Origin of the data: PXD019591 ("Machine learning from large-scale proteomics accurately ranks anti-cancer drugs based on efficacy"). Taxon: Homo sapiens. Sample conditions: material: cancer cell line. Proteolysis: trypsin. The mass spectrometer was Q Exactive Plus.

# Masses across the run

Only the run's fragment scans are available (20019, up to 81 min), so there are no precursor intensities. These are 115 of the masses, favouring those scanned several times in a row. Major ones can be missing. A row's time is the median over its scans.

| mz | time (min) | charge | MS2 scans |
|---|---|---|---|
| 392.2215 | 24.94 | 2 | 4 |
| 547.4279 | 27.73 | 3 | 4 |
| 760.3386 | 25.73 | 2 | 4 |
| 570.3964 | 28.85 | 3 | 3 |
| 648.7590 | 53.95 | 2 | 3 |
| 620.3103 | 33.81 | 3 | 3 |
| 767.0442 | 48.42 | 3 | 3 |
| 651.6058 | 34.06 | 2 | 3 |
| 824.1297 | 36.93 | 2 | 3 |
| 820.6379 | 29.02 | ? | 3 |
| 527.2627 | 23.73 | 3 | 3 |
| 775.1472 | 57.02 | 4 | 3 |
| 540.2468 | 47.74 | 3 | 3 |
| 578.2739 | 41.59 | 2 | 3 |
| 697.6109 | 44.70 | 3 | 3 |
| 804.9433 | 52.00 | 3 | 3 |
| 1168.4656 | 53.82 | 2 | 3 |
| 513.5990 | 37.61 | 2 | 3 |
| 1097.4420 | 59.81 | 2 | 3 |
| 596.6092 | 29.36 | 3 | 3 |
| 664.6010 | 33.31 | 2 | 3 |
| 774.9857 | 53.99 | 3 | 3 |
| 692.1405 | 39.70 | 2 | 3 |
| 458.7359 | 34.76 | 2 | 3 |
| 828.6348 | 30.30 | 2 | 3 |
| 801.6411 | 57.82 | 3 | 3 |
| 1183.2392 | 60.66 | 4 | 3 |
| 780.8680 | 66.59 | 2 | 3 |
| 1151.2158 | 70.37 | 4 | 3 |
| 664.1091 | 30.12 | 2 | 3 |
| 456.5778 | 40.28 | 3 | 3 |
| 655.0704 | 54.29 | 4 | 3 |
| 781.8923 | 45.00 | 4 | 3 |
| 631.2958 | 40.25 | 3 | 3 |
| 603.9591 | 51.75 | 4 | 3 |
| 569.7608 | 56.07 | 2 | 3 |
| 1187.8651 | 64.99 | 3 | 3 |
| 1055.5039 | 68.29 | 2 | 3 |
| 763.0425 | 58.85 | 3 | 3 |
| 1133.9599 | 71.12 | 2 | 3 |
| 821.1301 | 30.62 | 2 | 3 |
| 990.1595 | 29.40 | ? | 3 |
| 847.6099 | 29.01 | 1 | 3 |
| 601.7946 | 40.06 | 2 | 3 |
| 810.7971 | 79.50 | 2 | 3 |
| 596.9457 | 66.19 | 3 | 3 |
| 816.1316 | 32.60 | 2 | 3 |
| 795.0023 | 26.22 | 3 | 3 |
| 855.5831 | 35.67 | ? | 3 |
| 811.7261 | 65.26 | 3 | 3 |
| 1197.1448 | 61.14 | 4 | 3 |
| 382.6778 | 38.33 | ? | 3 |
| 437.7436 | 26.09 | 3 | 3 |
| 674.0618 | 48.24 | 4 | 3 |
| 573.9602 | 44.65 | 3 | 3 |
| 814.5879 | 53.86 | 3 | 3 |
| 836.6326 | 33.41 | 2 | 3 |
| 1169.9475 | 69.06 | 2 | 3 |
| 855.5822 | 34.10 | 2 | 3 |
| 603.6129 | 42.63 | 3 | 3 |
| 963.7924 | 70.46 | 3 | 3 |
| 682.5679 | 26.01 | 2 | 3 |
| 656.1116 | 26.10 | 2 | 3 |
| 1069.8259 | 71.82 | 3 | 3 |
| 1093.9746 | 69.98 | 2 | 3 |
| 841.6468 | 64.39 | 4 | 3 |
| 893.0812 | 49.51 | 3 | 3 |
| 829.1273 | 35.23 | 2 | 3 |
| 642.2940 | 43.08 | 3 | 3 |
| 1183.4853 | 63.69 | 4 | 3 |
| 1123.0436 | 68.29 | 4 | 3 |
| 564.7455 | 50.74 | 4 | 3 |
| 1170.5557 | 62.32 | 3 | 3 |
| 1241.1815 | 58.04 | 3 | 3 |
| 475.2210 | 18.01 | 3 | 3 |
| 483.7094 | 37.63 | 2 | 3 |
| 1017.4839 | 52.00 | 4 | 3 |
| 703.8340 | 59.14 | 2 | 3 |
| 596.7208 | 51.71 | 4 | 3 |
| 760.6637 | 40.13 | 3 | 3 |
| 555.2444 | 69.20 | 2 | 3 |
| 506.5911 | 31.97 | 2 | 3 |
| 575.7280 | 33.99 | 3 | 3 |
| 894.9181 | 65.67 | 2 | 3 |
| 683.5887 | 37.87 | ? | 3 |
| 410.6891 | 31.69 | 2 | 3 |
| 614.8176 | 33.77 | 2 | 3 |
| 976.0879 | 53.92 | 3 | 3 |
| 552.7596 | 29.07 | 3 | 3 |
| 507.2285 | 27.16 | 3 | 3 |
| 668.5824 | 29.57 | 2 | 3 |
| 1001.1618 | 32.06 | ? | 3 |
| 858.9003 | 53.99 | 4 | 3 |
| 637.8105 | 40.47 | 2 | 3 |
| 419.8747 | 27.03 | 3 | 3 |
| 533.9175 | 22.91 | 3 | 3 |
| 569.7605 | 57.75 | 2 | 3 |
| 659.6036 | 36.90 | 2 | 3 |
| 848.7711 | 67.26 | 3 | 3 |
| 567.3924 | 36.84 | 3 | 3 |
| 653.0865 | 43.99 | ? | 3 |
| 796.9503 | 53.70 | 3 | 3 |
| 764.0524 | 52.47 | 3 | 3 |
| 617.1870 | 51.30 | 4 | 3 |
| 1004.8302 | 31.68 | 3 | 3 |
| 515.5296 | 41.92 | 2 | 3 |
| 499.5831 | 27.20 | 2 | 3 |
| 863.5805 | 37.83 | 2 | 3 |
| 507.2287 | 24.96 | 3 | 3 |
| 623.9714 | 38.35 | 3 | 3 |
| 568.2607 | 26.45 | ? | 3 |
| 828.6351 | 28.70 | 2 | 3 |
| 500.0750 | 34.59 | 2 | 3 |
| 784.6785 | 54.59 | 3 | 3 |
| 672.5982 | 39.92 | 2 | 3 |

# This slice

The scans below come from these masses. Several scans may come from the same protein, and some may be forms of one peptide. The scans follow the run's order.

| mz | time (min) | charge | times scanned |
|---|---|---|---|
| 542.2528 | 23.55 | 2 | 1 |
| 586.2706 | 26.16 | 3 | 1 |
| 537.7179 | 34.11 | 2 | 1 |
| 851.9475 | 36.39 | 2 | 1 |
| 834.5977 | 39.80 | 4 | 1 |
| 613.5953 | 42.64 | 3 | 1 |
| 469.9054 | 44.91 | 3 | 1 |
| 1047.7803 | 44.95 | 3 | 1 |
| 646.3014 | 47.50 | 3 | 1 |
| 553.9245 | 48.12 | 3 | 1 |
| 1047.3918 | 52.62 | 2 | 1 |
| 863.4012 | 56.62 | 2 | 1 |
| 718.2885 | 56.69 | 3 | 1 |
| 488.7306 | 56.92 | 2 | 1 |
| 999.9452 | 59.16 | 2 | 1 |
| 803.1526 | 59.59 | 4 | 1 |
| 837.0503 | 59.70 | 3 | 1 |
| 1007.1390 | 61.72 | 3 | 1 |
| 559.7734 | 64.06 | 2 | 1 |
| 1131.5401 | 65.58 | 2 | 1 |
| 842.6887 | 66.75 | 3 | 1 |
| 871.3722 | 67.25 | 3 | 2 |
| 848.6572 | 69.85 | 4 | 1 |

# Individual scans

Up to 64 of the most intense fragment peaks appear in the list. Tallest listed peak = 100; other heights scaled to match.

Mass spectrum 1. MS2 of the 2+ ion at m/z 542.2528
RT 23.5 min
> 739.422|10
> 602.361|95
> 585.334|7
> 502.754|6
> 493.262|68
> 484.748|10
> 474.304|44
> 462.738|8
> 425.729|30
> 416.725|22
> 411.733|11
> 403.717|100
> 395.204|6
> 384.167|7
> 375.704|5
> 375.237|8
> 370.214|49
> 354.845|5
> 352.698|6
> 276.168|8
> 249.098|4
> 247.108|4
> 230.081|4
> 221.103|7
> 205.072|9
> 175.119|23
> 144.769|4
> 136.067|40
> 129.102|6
ID: YT(ph)HQVVTR (confidence 0.98)
Protein: Cyclin-dependent kinase 7 (CDK7, P50613)
Assigned peaks:
- y1, 175.119
- y2, 276.168
- y3, 375.237
- y4, 474.304
- y5, 602.361
- y6, 739.422
- y6^2, 370.214
- y5-NH3, 585.334
- y7-H3PO4^2, 411.733
- b2-H3PO4, 247.108
- b3-H3PO4, 384.167
- prec-H3PO4^2, 493.262

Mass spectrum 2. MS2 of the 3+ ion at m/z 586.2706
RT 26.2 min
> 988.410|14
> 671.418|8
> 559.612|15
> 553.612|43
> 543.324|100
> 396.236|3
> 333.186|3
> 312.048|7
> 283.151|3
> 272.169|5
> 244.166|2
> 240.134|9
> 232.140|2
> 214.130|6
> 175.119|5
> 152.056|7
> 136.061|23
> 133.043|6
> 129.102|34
ID: RGS(ph)LC(cam)SGC(cam)QKPITGR (confidence 0.85); or RGSLC(cam)S(ph)GC(cam)QKPITGR (confidence 0.10)
Protein: Paxillin (PXN, P49023)
Assigned peaks (top candidate):
- y1, 175.119
- y2, 232.140
- y3, 333.186
- y5, 543.324
- y5^2, 272.169
- y6, 671.418
- b2, 214.130
- b3-H3PO4, 283.151
- b4-H3PO4, 396.236
- b9-H3PO4, 988.410
- prec-H3PO4^3, 553.612
- imm C(cam), 133.043

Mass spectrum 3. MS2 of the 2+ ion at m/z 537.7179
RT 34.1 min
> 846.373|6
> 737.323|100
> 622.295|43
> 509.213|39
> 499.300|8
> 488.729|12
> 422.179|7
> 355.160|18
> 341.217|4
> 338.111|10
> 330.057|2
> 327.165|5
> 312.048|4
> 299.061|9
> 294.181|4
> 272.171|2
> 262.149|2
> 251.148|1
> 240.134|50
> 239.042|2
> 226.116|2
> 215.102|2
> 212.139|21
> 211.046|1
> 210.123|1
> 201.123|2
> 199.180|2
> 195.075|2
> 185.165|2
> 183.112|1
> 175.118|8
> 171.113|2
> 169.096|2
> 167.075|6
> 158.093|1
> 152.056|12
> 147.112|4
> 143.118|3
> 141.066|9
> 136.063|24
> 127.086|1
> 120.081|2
ID: S(ph)AVDLSC(cam)SR (confidence 0.99)
Protein: Plakophilin-3 (PKP3, Q9Y446)
Assigned peaks:
- y1, 175.118
- y2, 262.149
- y3, 422.179
- y4, 509.213
- y5, 622.295
- y6, 737.323
- b2, 239.042
- b3, 338.111
- y1-NH3, 158.093
- b2-H3PO4, 141.066
- b3-H3PO4, 240.134
- b4-H3PO4, 355.160
- a2, 211.046
- prec-H3PO4^2, 488.729
- int(AV-CO), 143.118
- int(AV), 171.113
- int(LS-H2O), 183.112
- int(LS), 201.123
- int(VD), 215.102

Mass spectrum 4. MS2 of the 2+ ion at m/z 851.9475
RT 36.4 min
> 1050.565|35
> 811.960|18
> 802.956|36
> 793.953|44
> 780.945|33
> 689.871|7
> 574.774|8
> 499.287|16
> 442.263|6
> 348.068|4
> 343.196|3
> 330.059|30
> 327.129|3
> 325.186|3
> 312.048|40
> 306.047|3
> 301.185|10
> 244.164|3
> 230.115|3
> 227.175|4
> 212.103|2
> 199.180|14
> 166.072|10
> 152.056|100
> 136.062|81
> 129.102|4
ID: LIGTAVPQRTS(ph)PTGPK (confidence 0.70); or LIGTAVPQRT(ph)SPTGPK (confidence 0.15)
Protein: Microtubule-associated protein RP/EB family member 3 (MAPRE3, Q9UPY8)
Assigned peaks (top candidate):
- y2, 244.164
- y3, 301.185
- y5, 499.287
- y10^2, 574.774
- b2, 227.175
- y1-H2O, 129.102
- y10-H3PO4, 1050.565
- y14-H3PO4^2, 689.871
- a2, 199.180
- prec-H3PO4^2, 802.956
- int(VPQ), 325.186
- int(IGTA), 343.196

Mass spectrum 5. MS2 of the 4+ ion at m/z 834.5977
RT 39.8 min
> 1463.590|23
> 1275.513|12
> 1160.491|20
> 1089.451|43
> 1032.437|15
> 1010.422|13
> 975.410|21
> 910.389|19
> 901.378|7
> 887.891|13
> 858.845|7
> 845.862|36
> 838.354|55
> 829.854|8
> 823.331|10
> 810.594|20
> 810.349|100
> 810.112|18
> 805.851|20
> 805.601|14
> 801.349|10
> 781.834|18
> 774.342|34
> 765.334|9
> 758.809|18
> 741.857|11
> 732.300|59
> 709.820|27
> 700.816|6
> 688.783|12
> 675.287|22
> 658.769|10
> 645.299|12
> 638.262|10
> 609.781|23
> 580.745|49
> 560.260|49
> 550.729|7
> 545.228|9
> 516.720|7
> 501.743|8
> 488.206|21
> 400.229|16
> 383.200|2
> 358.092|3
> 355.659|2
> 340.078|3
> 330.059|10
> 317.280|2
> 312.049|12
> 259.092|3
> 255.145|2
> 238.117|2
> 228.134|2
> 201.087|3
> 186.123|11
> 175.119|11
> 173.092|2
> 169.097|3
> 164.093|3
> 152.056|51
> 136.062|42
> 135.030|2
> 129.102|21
ID: KGS(ph)TFRPMDTDAEEAGVSTDAGGHYDC(cam)PQR (confidence 0.65); or KGST(ph)FRPMDTDAEEAGVSTDAGGHYDC(cam)PQR (confidence 0.30)
Protein: Discoidin, CUB and LCCL domain-containing protein 1 (DCBLD1, Q8N8Z6)
Assigned peaks (top candidate):
- y1, 175.119
- y3, 400.229
- y4, 560.260
- y5, 675.287
- y6, 838.354
- y7, 975.410
- y7^2, 488.206
- y8, 1032.437
- y8^2, 516.720
- y9, 1089.451
- y9^2, 545.228
- y10, 1160.491
- y10^2, 580.745
- y11, 1275.513
- y11^2, 638.262
- y12^2, 688.783
- y13, 1463.590
- y13^2, 732.300
- y14^2, 781.834
- y15^2, 810.349
- y16^2, 845.862
- y17^2, 910.389
- y19^2, 1010.422
- b2, 186.123
- b9^2, 550.729
- b11^2, 658.769
- b13^2, 758.809
- b14^2, 823.331
- b15^2, 858.845
- y3-NH3, 383.200
- y15-H2O^2, 801.349
- y17-H2O^2, 901.378
- b2-NH3, 169.097
- b3-H3PO4, 255.145
- b9-H3PO4^2, 501.743
- b11-H3PO4^2, 609.781
- b12-H3PO4^2, 645.299
- b13-H3PO4^2, 709.820
- b14-H3PO4^2, 774.342
- prec-H3PO4^4, 810.112
- int(AE-CO), 173.092
- int(AE), 201.087
- int(AGV), 228.134
- int(EE), 259.092

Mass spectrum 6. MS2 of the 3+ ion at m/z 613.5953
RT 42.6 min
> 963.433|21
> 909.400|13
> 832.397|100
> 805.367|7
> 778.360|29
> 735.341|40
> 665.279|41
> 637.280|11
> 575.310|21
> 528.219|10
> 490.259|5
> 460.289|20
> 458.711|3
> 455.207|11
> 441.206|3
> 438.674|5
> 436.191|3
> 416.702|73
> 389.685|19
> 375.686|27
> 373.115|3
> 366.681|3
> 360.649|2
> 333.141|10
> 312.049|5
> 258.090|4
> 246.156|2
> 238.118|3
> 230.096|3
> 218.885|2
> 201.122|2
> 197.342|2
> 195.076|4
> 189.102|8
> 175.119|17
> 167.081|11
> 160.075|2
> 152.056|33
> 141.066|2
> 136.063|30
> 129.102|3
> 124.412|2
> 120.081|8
ID: S(ph)FSSHHLMPC(cam)DTLAR (confidence 0.45); or SFS(ph)SHHLMPC(cam)DTLAR (confidence 0.30); or SFSS(ph)HHLMPC(cam)DTLAR (confidence 0.25)
Protein: Rho GTPase-activating protein 23 (ARHGAP23, Q9P227)
Assigned peaks (top candidate):
- y1, 175.119
- y2, 246.156
- y4, 460.289
- y5, 575.310
- y6, 735.341
- y7, 832.397
- y7^2, 416.702
- y8, 963.433
- b7^2, 438.674
- b5-H3PO4, 528.219
- b6-H3PO4, 665.279
- b6-H3PO4^2, 333.141
- b7-H3PO4, 778.360
- b7-H3PO4^2, 389.685
- b8-H3PO4, 909.400
- b8-H3PO4^2, 455.207
- int(PC(cam)-CO), 230.096
- int(PC(cam)), 258.090
- int(PC(cam)D), 373.115
- imm F, 120.081

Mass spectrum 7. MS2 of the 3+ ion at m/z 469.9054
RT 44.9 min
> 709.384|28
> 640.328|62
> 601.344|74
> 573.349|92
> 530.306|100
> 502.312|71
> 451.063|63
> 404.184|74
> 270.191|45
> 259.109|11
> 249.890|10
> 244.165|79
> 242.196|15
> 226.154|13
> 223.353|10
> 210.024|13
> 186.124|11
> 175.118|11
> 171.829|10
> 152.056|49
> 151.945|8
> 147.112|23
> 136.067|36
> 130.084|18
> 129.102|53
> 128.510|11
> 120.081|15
ID: RIPYAPS(ph)GEIPK (confidence 0.90)
Protein: UDP-glucose 6-dehydrogenase (UGDH, O60701)
Assigned peaks:
- y1, 147.112
- y2, 244.165
- y7^2, 404.184
- b2, 270.191
- b4, 530.306
- b5, 601.344
- y1-H2O, 129.102
- y1-NH3, 130.084
- y2-H2O, 226.154
- y7-H3PO4, 709.384
- b3-H2O^2, 175.118
- a2, 242.196
- a4, 502.312
- a5, 573.349

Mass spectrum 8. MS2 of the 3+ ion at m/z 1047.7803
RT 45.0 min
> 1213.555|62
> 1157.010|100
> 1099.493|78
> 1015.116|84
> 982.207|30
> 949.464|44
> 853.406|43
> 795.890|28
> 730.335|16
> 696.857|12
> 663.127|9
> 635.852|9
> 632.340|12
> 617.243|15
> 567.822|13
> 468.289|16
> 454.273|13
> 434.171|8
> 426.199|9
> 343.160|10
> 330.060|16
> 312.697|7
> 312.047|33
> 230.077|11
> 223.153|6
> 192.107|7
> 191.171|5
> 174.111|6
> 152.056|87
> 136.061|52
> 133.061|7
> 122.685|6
ID: GMAYGHIDSYGADDS(ph)EEEGAGPVERPPVR (confidence 0.90)
Protein: E3 ubiquitin-protein ligase Praja-1 (PJA1, Q8NG27)
Assigned peaks:
- y4, 468.289
- y5^2, 312.697
- y11^2, 567.822
- y12^2, 632.340
- y13^2, 696.857
- b6, 617.243
- b7, 730.335
- y15-H3PO4^2, 795.890
- y16-H3PO4^2, 853.406
- prec-H3PO4^3, 1015.116

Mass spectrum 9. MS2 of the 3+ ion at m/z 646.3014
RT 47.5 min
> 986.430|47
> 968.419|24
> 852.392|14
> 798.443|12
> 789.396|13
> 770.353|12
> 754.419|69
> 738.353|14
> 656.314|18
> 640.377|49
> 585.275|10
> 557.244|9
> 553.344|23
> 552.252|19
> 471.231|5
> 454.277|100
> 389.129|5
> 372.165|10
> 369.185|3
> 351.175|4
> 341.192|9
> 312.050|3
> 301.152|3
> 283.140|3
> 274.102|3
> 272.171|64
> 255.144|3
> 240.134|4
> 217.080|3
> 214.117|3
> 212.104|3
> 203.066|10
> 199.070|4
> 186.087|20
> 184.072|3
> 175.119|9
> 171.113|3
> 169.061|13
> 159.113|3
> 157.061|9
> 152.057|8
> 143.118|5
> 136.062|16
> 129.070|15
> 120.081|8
ID: GQSFHVNSEVNSVLS(ph)PR (confidence 0.99)
Protein: Pumilio homolog 1 (PUM1, Q14671)
Assigned peaks:
- y1, 175.119
- y2, 272.171
- y4, 552.252
- y6, 738.353
- y7, 852.392
- b2, 186.087
- b5, 557.244
- b6, 656.314
- b7, 770.353
- b9, 986.430
- y2-NH3, 255.144
- y3-H3PO4, 341.192
- y4-H3PO4, 454.277
- y5-H3PO4, 553.344
- y6-H3PO4, 640.377
- y7-H3PO4, 754.419
- b2-NH3, 169.061
- b9-H2O, 968.419
- int(SE-H2O), 199.070
- int(VN), 214.117
- int(SE), 217.080
- int(VNS-H2O), 283.140
- int(VNS), 301.152
- int(HVN), 351.175
- int(SFH), 372.165
- int(SFHV), 471.231
- imm F, 120.081

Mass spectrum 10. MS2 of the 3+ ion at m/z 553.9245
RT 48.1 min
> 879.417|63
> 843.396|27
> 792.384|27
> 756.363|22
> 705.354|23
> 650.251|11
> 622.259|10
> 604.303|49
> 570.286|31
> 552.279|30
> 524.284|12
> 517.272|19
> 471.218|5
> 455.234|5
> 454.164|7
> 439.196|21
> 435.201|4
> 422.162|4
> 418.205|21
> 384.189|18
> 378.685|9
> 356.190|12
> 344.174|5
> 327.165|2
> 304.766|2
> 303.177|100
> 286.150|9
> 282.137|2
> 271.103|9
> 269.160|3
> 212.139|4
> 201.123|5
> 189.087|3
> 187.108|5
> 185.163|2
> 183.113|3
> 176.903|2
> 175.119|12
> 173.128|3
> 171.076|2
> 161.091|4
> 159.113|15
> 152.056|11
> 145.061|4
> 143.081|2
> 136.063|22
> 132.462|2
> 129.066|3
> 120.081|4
ID: SGS(ph)GISVISSTSVDQR (confidence 0.75); or SGSGIS(ph)VISSTSVDQR (confidence 0.10); or S(ph)GSGISVISSTSVDQR (confidence 0.10)
Protein: Intersectin-1 (ITSN1, Q15811)
Assigned peaks (top candidate):
- y1, 175.119
- y2, 303.177
- y3, 418.205
- y4, 517.272
- y5, 604.303
- y6, 705.354
- y7, 792.384
- y8, 879.417
- b2, 145.061
- y2-NH3, 286.150
- y6-H2O^2, 344.174
- b4-H3PO4, 271.103
- b5-H3PO4, 384.189
- b6-H3PO4, 471.218
- b7-H3PO4, 570.286
- b7-H2O, 650.251
- int(SV-CO), 159.113
- int(ST-CO), 161.091
- int(ST-H2O), 171.076
- int(IS-CO), 173.128
- int(IS-H2O), 183.113
- int(SV), 187.108
- int(ST), 189.087
- int(IS), 201.123

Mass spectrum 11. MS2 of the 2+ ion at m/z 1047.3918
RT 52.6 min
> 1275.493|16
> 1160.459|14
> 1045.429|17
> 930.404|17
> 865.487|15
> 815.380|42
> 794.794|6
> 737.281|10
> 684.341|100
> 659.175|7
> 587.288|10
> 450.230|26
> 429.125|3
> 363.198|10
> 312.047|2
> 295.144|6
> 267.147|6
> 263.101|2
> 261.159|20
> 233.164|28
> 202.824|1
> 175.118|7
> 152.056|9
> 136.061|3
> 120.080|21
ID: IFFDT(ph)DDDDDMPHSTSR (confidence 0.99)
Protein: E3 ubiquitin-protein ligase Praja-1 (PJA1, Q8NG27)
Assigned peaks:
- y1, 175.118
- y3, 363.198
- y4, 450.230
- y5, 587.288
- y6, 684.341
- y7, 815.380
- y8, 930.404
- y9, 1045.429
- y10, 1160.459
- y11, 1275.493
- b2, 261.159
- y13-H3PO4^2, 737.281
- y14-H3PO4^2, 794.794
- a2, 233.164
- int(FD), 263.101
- int(FF-CO), 267.147
- int(FF), 295.144
- imm F, 120.080

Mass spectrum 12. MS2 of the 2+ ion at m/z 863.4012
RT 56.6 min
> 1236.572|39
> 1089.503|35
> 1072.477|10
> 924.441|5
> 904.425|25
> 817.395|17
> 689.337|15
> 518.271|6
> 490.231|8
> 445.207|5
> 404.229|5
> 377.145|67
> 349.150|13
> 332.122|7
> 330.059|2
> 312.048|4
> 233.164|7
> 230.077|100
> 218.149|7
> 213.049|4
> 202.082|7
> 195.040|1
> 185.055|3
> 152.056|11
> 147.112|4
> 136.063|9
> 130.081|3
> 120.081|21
ID: DNFIFGQSGAGNNWAK (confidence 0.99)
Protein: Tubulin beta-3 chain (TUBB3, Q13509)
Assigned peaks:
- y1, 147.112
- y2, 218.149
- y3, 404.229
- y4, 518.271
- y6, 689.337
- y8, 817.395
- y9, 904.425
- y11, 1089.503
- y12, 1236.572
- b2, 230.077
- b3, 377.145
- b4, 490.231
- y11-NH3, 1072.477
- b2-NH3, 213.049
- a2, 202.082
- a3, 349.150
- imm F, 120.081

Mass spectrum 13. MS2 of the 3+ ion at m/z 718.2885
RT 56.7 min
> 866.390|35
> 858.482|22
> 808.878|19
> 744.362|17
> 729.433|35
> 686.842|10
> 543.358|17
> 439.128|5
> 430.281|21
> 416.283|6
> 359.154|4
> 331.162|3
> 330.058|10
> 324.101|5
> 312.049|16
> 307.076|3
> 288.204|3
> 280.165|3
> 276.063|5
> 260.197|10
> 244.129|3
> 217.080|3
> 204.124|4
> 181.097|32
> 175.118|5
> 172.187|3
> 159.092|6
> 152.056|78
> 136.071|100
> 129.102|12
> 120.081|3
ID: YC(cam)DEDS(ph)DSDKEWIAALR (confidence 0.65); or YC(cam)DEDSDS(ph)DKEWIAALR (confidence 0.35)
Protein: E3 ubiquitin-protein ligase Praja-1 (PJA1, Q8NG27)
Assigned peaks (top candidate):
- y1, 175.118
- y2, 288.204
- y4, 430.281
- y5, 543.358
- y6, 729.433
- y7, 858.482
- b2, 324.101
- b3, 439.128
- y12-H3PO4^2, 686.842
- y13-H3PO4^2, 744.362
- y14-H3PO4^2, 808.878
- y15-H3PO4^2, 866.390
- int(DK), 244.129
- int(C(cam)D), 276.063
- int(SDK), 331.162
- imm W, 159.092

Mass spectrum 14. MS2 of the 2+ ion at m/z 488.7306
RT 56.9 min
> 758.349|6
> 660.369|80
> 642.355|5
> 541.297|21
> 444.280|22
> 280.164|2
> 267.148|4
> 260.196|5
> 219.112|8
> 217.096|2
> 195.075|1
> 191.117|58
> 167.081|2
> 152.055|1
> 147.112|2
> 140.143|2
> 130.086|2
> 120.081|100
ID: AFFS(ph)PSLK (confidence 0.99)
Protein: Uncharacterized protein KIAA0930 (KIAA0930, Q6ICG6)
Assigned peaks:
- y1, 147.112
- y2, 260.196
- y4, 444.280
- y6, 758.349
- b2, 219.112
- y1-NH3, 130.086
- y6-H3PO4, 660.369
- a2, 191.117
- imm F, 120.081

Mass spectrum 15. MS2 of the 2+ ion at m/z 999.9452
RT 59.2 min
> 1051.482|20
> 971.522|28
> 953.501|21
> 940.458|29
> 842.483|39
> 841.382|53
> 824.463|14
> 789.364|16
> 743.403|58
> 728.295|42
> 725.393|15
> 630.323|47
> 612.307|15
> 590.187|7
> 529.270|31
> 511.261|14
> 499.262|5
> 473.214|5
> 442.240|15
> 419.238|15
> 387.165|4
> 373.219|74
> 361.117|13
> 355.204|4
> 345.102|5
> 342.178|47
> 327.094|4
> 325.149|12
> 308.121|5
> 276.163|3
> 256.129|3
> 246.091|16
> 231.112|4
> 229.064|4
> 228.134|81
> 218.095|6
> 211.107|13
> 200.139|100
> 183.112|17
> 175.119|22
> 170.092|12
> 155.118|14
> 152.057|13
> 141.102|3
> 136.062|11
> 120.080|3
ID: NINMDNDLEVLTSS(ph)PTR (confidence 0.98)
Protein: Ubiquitin carboxyl-terminal hydrolase 16 (USP16, Q9Y5T5)
Assigned peaks:
- y1, 175.119
- y2, 276.163
- y3, 373.219
- y6, 728.295
- y7, 841.382
- y8, 940.458
- b2, 228.134
- b3, 342.178
- b4, 473.214
- y3-H2O, 355.204
- y4-H3PO4, 442.240
- y5-H3PO4, 529.270
- y6-H3PO4, 630.323
- y7-H3PO4, 743.403
- y8-H3PO4, 842.483
- y9-H3PO4, 971.522
- y9-H2O, 1051.482
- b2-NH3, 211.107
- b3-NH3, 325.149
- a2, 200.139
- int(NM-CO), 218.095
- int(NM), 246.091
- int(DND), 345.102
- int(NMD), 361.117

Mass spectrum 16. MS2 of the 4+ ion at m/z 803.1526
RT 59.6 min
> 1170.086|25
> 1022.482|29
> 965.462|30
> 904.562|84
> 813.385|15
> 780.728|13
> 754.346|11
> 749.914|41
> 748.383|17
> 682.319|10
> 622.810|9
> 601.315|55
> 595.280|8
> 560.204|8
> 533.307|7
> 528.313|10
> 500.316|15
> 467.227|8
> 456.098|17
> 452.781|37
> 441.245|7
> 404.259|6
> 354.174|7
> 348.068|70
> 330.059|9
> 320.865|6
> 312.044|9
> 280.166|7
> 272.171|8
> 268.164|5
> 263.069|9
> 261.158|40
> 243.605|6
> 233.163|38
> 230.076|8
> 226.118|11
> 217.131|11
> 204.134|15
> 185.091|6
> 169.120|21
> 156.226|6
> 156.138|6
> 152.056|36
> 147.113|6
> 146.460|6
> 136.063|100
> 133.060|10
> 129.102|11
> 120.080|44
ID: LFAPVPFPSGSTEDVS(ph)PSGPQQPPPLPQKK (confidence 0.50); or LFAPVPFPS(ph)GSTEDVSPSGPQQPPPLPQKK (confidence 0.15); or LFAPVPFPSGS(ph)TEDVSPSGPQQPPPLPQKK (confidence 0.15); or LFAPVPFPSGST(ph)EDVSPSGPQQPPPLPQKK (confidence 0.10)
Protein: Inactive tyrosine-protein kinase PRAG1 (PRAG1, Q86YV5)
Assigned peaks (top candidate):
- y1, 147.113
- y4, 500.316
- y7^2, 404.259
- y8, 904.562
- y8^2, 452.781
- y14^2, 749.914
- y23^3, 813.385
- b2, 261.158
- b5, 528.313
- y1-H2O, 129.102
- a2, 233.163
- int(APV), 268.164
- int(PQQ), 354.174
- int(PVPF), 441.245
- int(PPLPQ), 533.307
- int(PSGPQQ), 595.280
- imm F, 120.080

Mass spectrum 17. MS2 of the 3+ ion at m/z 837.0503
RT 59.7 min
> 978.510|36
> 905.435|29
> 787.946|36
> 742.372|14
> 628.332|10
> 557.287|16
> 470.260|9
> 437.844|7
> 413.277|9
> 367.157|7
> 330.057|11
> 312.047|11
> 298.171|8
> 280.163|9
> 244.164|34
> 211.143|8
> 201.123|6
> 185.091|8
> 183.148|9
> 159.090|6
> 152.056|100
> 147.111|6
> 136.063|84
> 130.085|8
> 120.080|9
ID: LSEPS(ph)LPIEDSQDLYNASPEPK (confidence 0.45); or LSEPSLPIEDS(ph)QDLYNASPEPK (confidence 0.40); or LS(ph)EPSLPIEDSQDLYNASPEPK (confidence 0.05)
Protein: Claspin (CLSPN, Q9HAW4)
Assigned peaks (top candidate):
- y1, 147.111
- y2, 244.164
- y4, 470.260
- y5, 557.287
- y6, 628.332
- y7, 742.372
- y8, 905.435
- b2, 201.123
- y1-NH3, 130.085

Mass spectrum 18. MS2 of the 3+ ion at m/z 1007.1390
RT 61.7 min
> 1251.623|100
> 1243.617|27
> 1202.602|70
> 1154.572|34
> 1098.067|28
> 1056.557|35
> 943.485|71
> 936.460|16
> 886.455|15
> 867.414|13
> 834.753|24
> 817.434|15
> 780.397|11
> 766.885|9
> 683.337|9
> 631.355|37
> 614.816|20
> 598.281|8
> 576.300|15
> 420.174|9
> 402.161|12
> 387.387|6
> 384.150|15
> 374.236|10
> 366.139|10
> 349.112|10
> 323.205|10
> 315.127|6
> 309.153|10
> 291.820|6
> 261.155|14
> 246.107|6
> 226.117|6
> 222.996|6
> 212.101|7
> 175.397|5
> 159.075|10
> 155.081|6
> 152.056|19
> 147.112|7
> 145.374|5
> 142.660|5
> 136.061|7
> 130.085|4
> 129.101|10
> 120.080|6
ID: TGSSSPPGGPPKPGSQLDSMLGS(ph)LQSDLNK (confidence 0.90)
Protein: Paxillin (PXN, P49023)
Assigned peaks:
- y1, 147.112
- y2, 261.155
- y3, 374.236
- y5, 576.300
- y7, 817.434
- b2, 159.075
- b3, 246.107
- b5, 420.174
- b17^2, 766.885
- y1-H2O, 129.101
- y1-NH3, 130.085
- y8-H3PO4, 886.455
- y9-H3PO4, 943.485
- y10-H3PO4, 1056.557
- y18-H3PO4^2, 936.460
- y23-H3PO4^2, 1154.572
- y25-H3PO4^2, 1251.623
- b4-H2O, 315.127
- b5-H2O, 402.161
- int(PG), 155.081
- int(PGG), 212.101
- int(PPGG), 309.153
- int(PPK), 323.205
- int(PGSQLD), 598.281

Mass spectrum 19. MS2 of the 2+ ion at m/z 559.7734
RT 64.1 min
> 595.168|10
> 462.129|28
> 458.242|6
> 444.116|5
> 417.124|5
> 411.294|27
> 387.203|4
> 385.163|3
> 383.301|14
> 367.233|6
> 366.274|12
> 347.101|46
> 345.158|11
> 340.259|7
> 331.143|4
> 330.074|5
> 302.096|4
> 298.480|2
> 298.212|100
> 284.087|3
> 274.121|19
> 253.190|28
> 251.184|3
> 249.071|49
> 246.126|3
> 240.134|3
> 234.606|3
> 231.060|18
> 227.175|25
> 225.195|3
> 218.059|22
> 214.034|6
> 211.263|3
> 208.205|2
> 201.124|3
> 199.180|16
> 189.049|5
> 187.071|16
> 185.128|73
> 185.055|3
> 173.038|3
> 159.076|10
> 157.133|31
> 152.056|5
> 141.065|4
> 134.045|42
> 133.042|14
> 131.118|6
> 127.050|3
ID: ALLLLC(cam)GEDD (confidence 0.99)
Protein: Annexin A5 (ANXA5, P08758)
Assigned peaks:
- y1, 134.045
- y2, 249.071
- y5, 595.168
- b2, 185.128
- b3, 298.212
- b4, 411.294
- y2-H2O, 231.060
- y4-H2O, 417.124
- a2, 157.133
- a4, 383.301
- int(GE-CO), 159.076
- int(GE), 187.071
- int(LL-CO), 199.180
- int(C(cam)G), 218.059
- int(LL), 227.175
- int(LC(cam)-CO), 246.126
- int(LC(cam)), 274.121
- int(GED-H2O), 284.087
- int(GED), 302.096
- int(LC(cam)G), 331.143
- int(LLL), 340.259
- int(C(cam)GE), 347.101
- int(LLC(cam)), 387.203
- int(C(cam)GED), 462.129
- imm C(cam), 133.042

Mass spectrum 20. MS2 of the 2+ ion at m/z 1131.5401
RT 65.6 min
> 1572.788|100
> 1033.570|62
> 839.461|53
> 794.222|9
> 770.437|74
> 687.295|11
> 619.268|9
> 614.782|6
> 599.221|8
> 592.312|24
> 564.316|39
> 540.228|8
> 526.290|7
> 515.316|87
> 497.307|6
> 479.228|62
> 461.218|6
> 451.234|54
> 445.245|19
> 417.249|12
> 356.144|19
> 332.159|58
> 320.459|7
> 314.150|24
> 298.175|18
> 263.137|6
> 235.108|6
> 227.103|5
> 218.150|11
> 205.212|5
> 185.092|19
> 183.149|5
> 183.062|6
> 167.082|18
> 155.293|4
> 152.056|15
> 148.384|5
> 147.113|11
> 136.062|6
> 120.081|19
ID: IPSFFPSPEEPPS(ph)PSAPSIAK (confidence 0.80); or IPSFFPS(ph)PEEPPSPSAPSIAK (confidence 0.10)
Protein: A-kinase anchor protein 13 (AKAP13, Q12802)
Assigned peaks (top candidate):
- y1, 147.113
- y2, 218.150
- y5, 515.316
- y8, 770.437
- b3, 298.175
- b4, 445.245
- b5, 592.312
- y5-H2O, 497.307
- y9-H3PO4, 839.461
- y11-H3PO4, 1033.570
- y16-H3PO4, 1572.788
- a2, 183.149
- a4, 417.249
- a5, 564.316
- int(PS-H2O), 167.082
- int(PS), 185.092
- int(PE), 227.103
- int(SF), 235.108
- int(PSF-H2O), 314.150
- int(PSF), 332.159
- int(PEE), 356.144
- int(PSFF), 479.228
- int(PSPEE), 540.228
- imm F, 120.081

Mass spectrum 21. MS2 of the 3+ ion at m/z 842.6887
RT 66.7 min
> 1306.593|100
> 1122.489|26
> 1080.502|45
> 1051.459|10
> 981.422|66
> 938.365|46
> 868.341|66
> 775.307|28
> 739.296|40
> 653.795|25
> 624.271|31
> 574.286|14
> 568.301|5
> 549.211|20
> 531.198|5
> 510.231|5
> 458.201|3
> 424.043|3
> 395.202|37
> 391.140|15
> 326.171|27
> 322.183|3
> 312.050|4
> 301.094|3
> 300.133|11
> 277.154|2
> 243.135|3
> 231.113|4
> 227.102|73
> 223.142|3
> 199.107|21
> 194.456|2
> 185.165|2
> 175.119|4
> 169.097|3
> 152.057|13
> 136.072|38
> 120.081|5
ID: T(ph)FC(cam)GTPEYLAPEVLEDNDYGR (confidence 0.75); or TFC(cam)GT(ph)PEYLAPEVLEDNDYGR (confidence 0.20)
Protein: RAC-gamma serine/threonine-protein kinase (AKT3, Q9Y243) (or a close relative)
Assigned peaks (top candidate):
- y1, 175.119
- y3, 395.202
- y4, 510.231
- y5, 624.271
- y6, 739.296
- y7, 868.341
- y8, 981.422
- y9, 1080.502
- y11, 1306.593
- y11^2, 653.795
- b2-H3PO4, 231.113
- b3-H3PO4, 391.140
- b5-H3PO4, 549.211
- b7-H3PO4, 775.307
- b8-H3PO4, 938.365
- b9-H3PO4, 1051.459
- b10-H3PO4, 1122.489
- a2, 301.094
- int(AP), 169.097
- int(TP), 199.107
- int(PE), 227.102
- int(LE), 243.135
- int(YL), 277.154
- int(PEV), 326.171
- int(PEYLA), 574.286
- imm F, 120.081

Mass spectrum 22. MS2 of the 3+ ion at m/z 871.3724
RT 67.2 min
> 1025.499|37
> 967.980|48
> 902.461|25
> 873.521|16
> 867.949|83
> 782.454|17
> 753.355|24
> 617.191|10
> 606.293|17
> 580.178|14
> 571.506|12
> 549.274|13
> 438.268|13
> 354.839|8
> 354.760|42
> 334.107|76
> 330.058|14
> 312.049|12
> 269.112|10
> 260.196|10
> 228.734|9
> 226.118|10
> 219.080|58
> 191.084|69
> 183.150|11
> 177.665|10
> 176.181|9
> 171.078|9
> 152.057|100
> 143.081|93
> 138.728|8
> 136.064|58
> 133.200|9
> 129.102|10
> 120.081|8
ID: SMDMDMS(ph)PLRPQNYLFGC(cam)ELK (confidence 0.99)
Protein: Nucleophosmin (NPM1, P06748)
Assigned peaks:
- y2, 260.196
- y4, 549.274
- y5, 606.293
- y6, 753.355
- y14^2, 867.949
- b2, 219.080
- b3, 334.107
- b5, 580.178
- y1-H2O, 129.102
- y15-H3PO4^2, 902.461
- y16-H3PO4^2, 967.980
- y17-H3PO4^2, 1025.499
- a2, 191.084
- int(PQ), 226.118
- imm F, 120.081

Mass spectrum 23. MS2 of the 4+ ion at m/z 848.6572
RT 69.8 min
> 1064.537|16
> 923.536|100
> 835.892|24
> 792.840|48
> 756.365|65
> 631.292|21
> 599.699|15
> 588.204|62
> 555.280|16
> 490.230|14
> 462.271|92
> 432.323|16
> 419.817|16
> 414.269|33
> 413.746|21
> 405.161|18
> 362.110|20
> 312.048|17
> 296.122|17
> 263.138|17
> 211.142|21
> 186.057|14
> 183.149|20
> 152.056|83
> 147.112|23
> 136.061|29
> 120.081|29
ID: IPPMLS(ph)PVHVQDSTDLAPPS(ph)PEPPMLAPVAK (confidence 0.40); or IPPMLS(ph)PVHVQDS(ph)TDLAPPSPEPPMLAPVAK (confidence 0.05); or IPPMLSPVHVQDS(ph)TDLAPPS(ph)PEPPMLAPVAK (confidence 0.05)
Protein: Transcription initiation factor TFIID subunit 3 (TAF3, Q5VWG9), if the peptide is right
Assigned peaks (top candidate):
- y1, 147.112
- y4, 414.269
- y8^2, 413.746
- y9, 923.536
- y9^2, 462.271
- b2, 211.142
- a2, 183.149
- int(PPS(ph)), 362.110
- int(PPS(ph)PE), 588.204

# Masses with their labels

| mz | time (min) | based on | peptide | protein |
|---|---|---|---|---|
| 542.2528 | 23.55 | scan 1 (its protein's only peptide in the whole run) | YT(ph)HQVVTR | CDK7 (rests on one peptide) |
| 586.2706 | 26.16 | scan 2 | RGS(ph)LC(cam)SGC(cam)QKPITGR (site uncertain) | PXN |
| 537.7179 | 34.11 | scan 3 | S(ph)AVDLSC(cam)SR | PKP3 |
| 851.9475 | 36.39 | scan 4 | LIGTAVPQRTS(ph)PTGPK (site uncertain) | MAPRE3 |
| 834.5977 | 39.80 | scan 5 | KGS(ph)TFRPMDTDAEEAGVSTDAGGHYDC(cam)PQR (site uncertain) | DCBLD1 |
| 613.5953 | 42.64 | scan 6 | S(ph)FSSHHLMPC(cam)DTLAR (site uncertain) | ARHGAP23 |
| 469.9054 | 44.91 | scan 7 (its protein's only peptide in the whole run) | RIPYAPS(ph)GEIPK | UGDH (rests on one peptide) |
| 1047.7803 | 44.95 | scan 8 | GMAYGHIDSYGADDS(ph)EEEGAGPVERPPVR | PJA1 |
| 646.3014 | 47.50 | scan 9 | GQSFHVNSEVNSVLS(ph)PR | PUM1 |
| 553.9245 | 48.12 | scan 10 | SGS(ph)GISVISSTSVDQR (site uncertain) | ITSN1 |
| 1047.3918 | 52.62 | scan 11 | IFFDT(ph)DDDDDMPHSTSR | PJA1 |
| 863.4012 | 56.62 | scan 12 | DNFIFGQSGAGNNWAK | TUBB3 |
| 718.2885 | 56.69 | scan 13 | YC(cam)DEDS(ph)DSDKEWIAALR (site uncertain) | PJA1 |
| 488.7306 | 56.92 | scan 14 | AFFS(ph)PSLK | KIAA0930 |
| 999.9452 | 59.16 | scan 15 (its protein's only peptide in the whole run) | NINMDNDLEVLTSS(ph)PTR | USP16 (rests on one peptide) |
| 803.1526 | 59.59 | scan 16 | LFAPVPFPSGSTEDVS(ph)PSGPQQPPPLPQKK (site uncertain) | PRAG1 |
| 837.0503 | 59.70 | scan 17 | LSEPS(ph)LPIEDSQDLYNASPEPK (site uncertain) | CLSPN |
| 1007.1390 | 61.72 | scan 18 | TGSSSPPGGPPKPGSQLDSMLGS(ph)LQSDLNK | PXN |
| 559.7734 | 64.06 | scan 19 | ALLLLC(cam)GEDD | ANXA5 |
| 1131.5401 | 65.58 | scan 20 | IPSFFPSPEEPPS(ph)PSAPSIAK (site uncertain) | AKAP13 |
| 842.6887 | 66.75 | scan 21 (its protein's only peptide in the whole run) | T(ph)FC(cam)GTPEYLAPEVLEDNDYGR (site uncertain) | AKT3 (or a close relative) (rests on one peptide) |
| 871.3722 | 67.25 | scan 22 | SMDMDMS(ph)PLRPQNYLFGC(cam)ELK | NPM1 |
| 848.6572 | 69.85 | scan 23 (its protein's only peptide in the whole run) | IPPMLS(ph)PVHVQDSTDLAPPS(ph)PEPPMLAPVAK (only a guess) | TAF3, if the peptide is right (rests on one peptide) |

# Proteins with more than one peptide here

- Scans 2 and 18: 2 peptides of Paxillin (PXN, P49023). These scans cover residues 318-347 and 531-545 of its 591 residues.
- Scans 8, 11 and 13: 3 peptides of E3 ubiquitin-protein ligase Praja-1 (PJA1, Q8NG27). These scans cover residues 112-140, 273-289 and 360-376 of its 643 residues.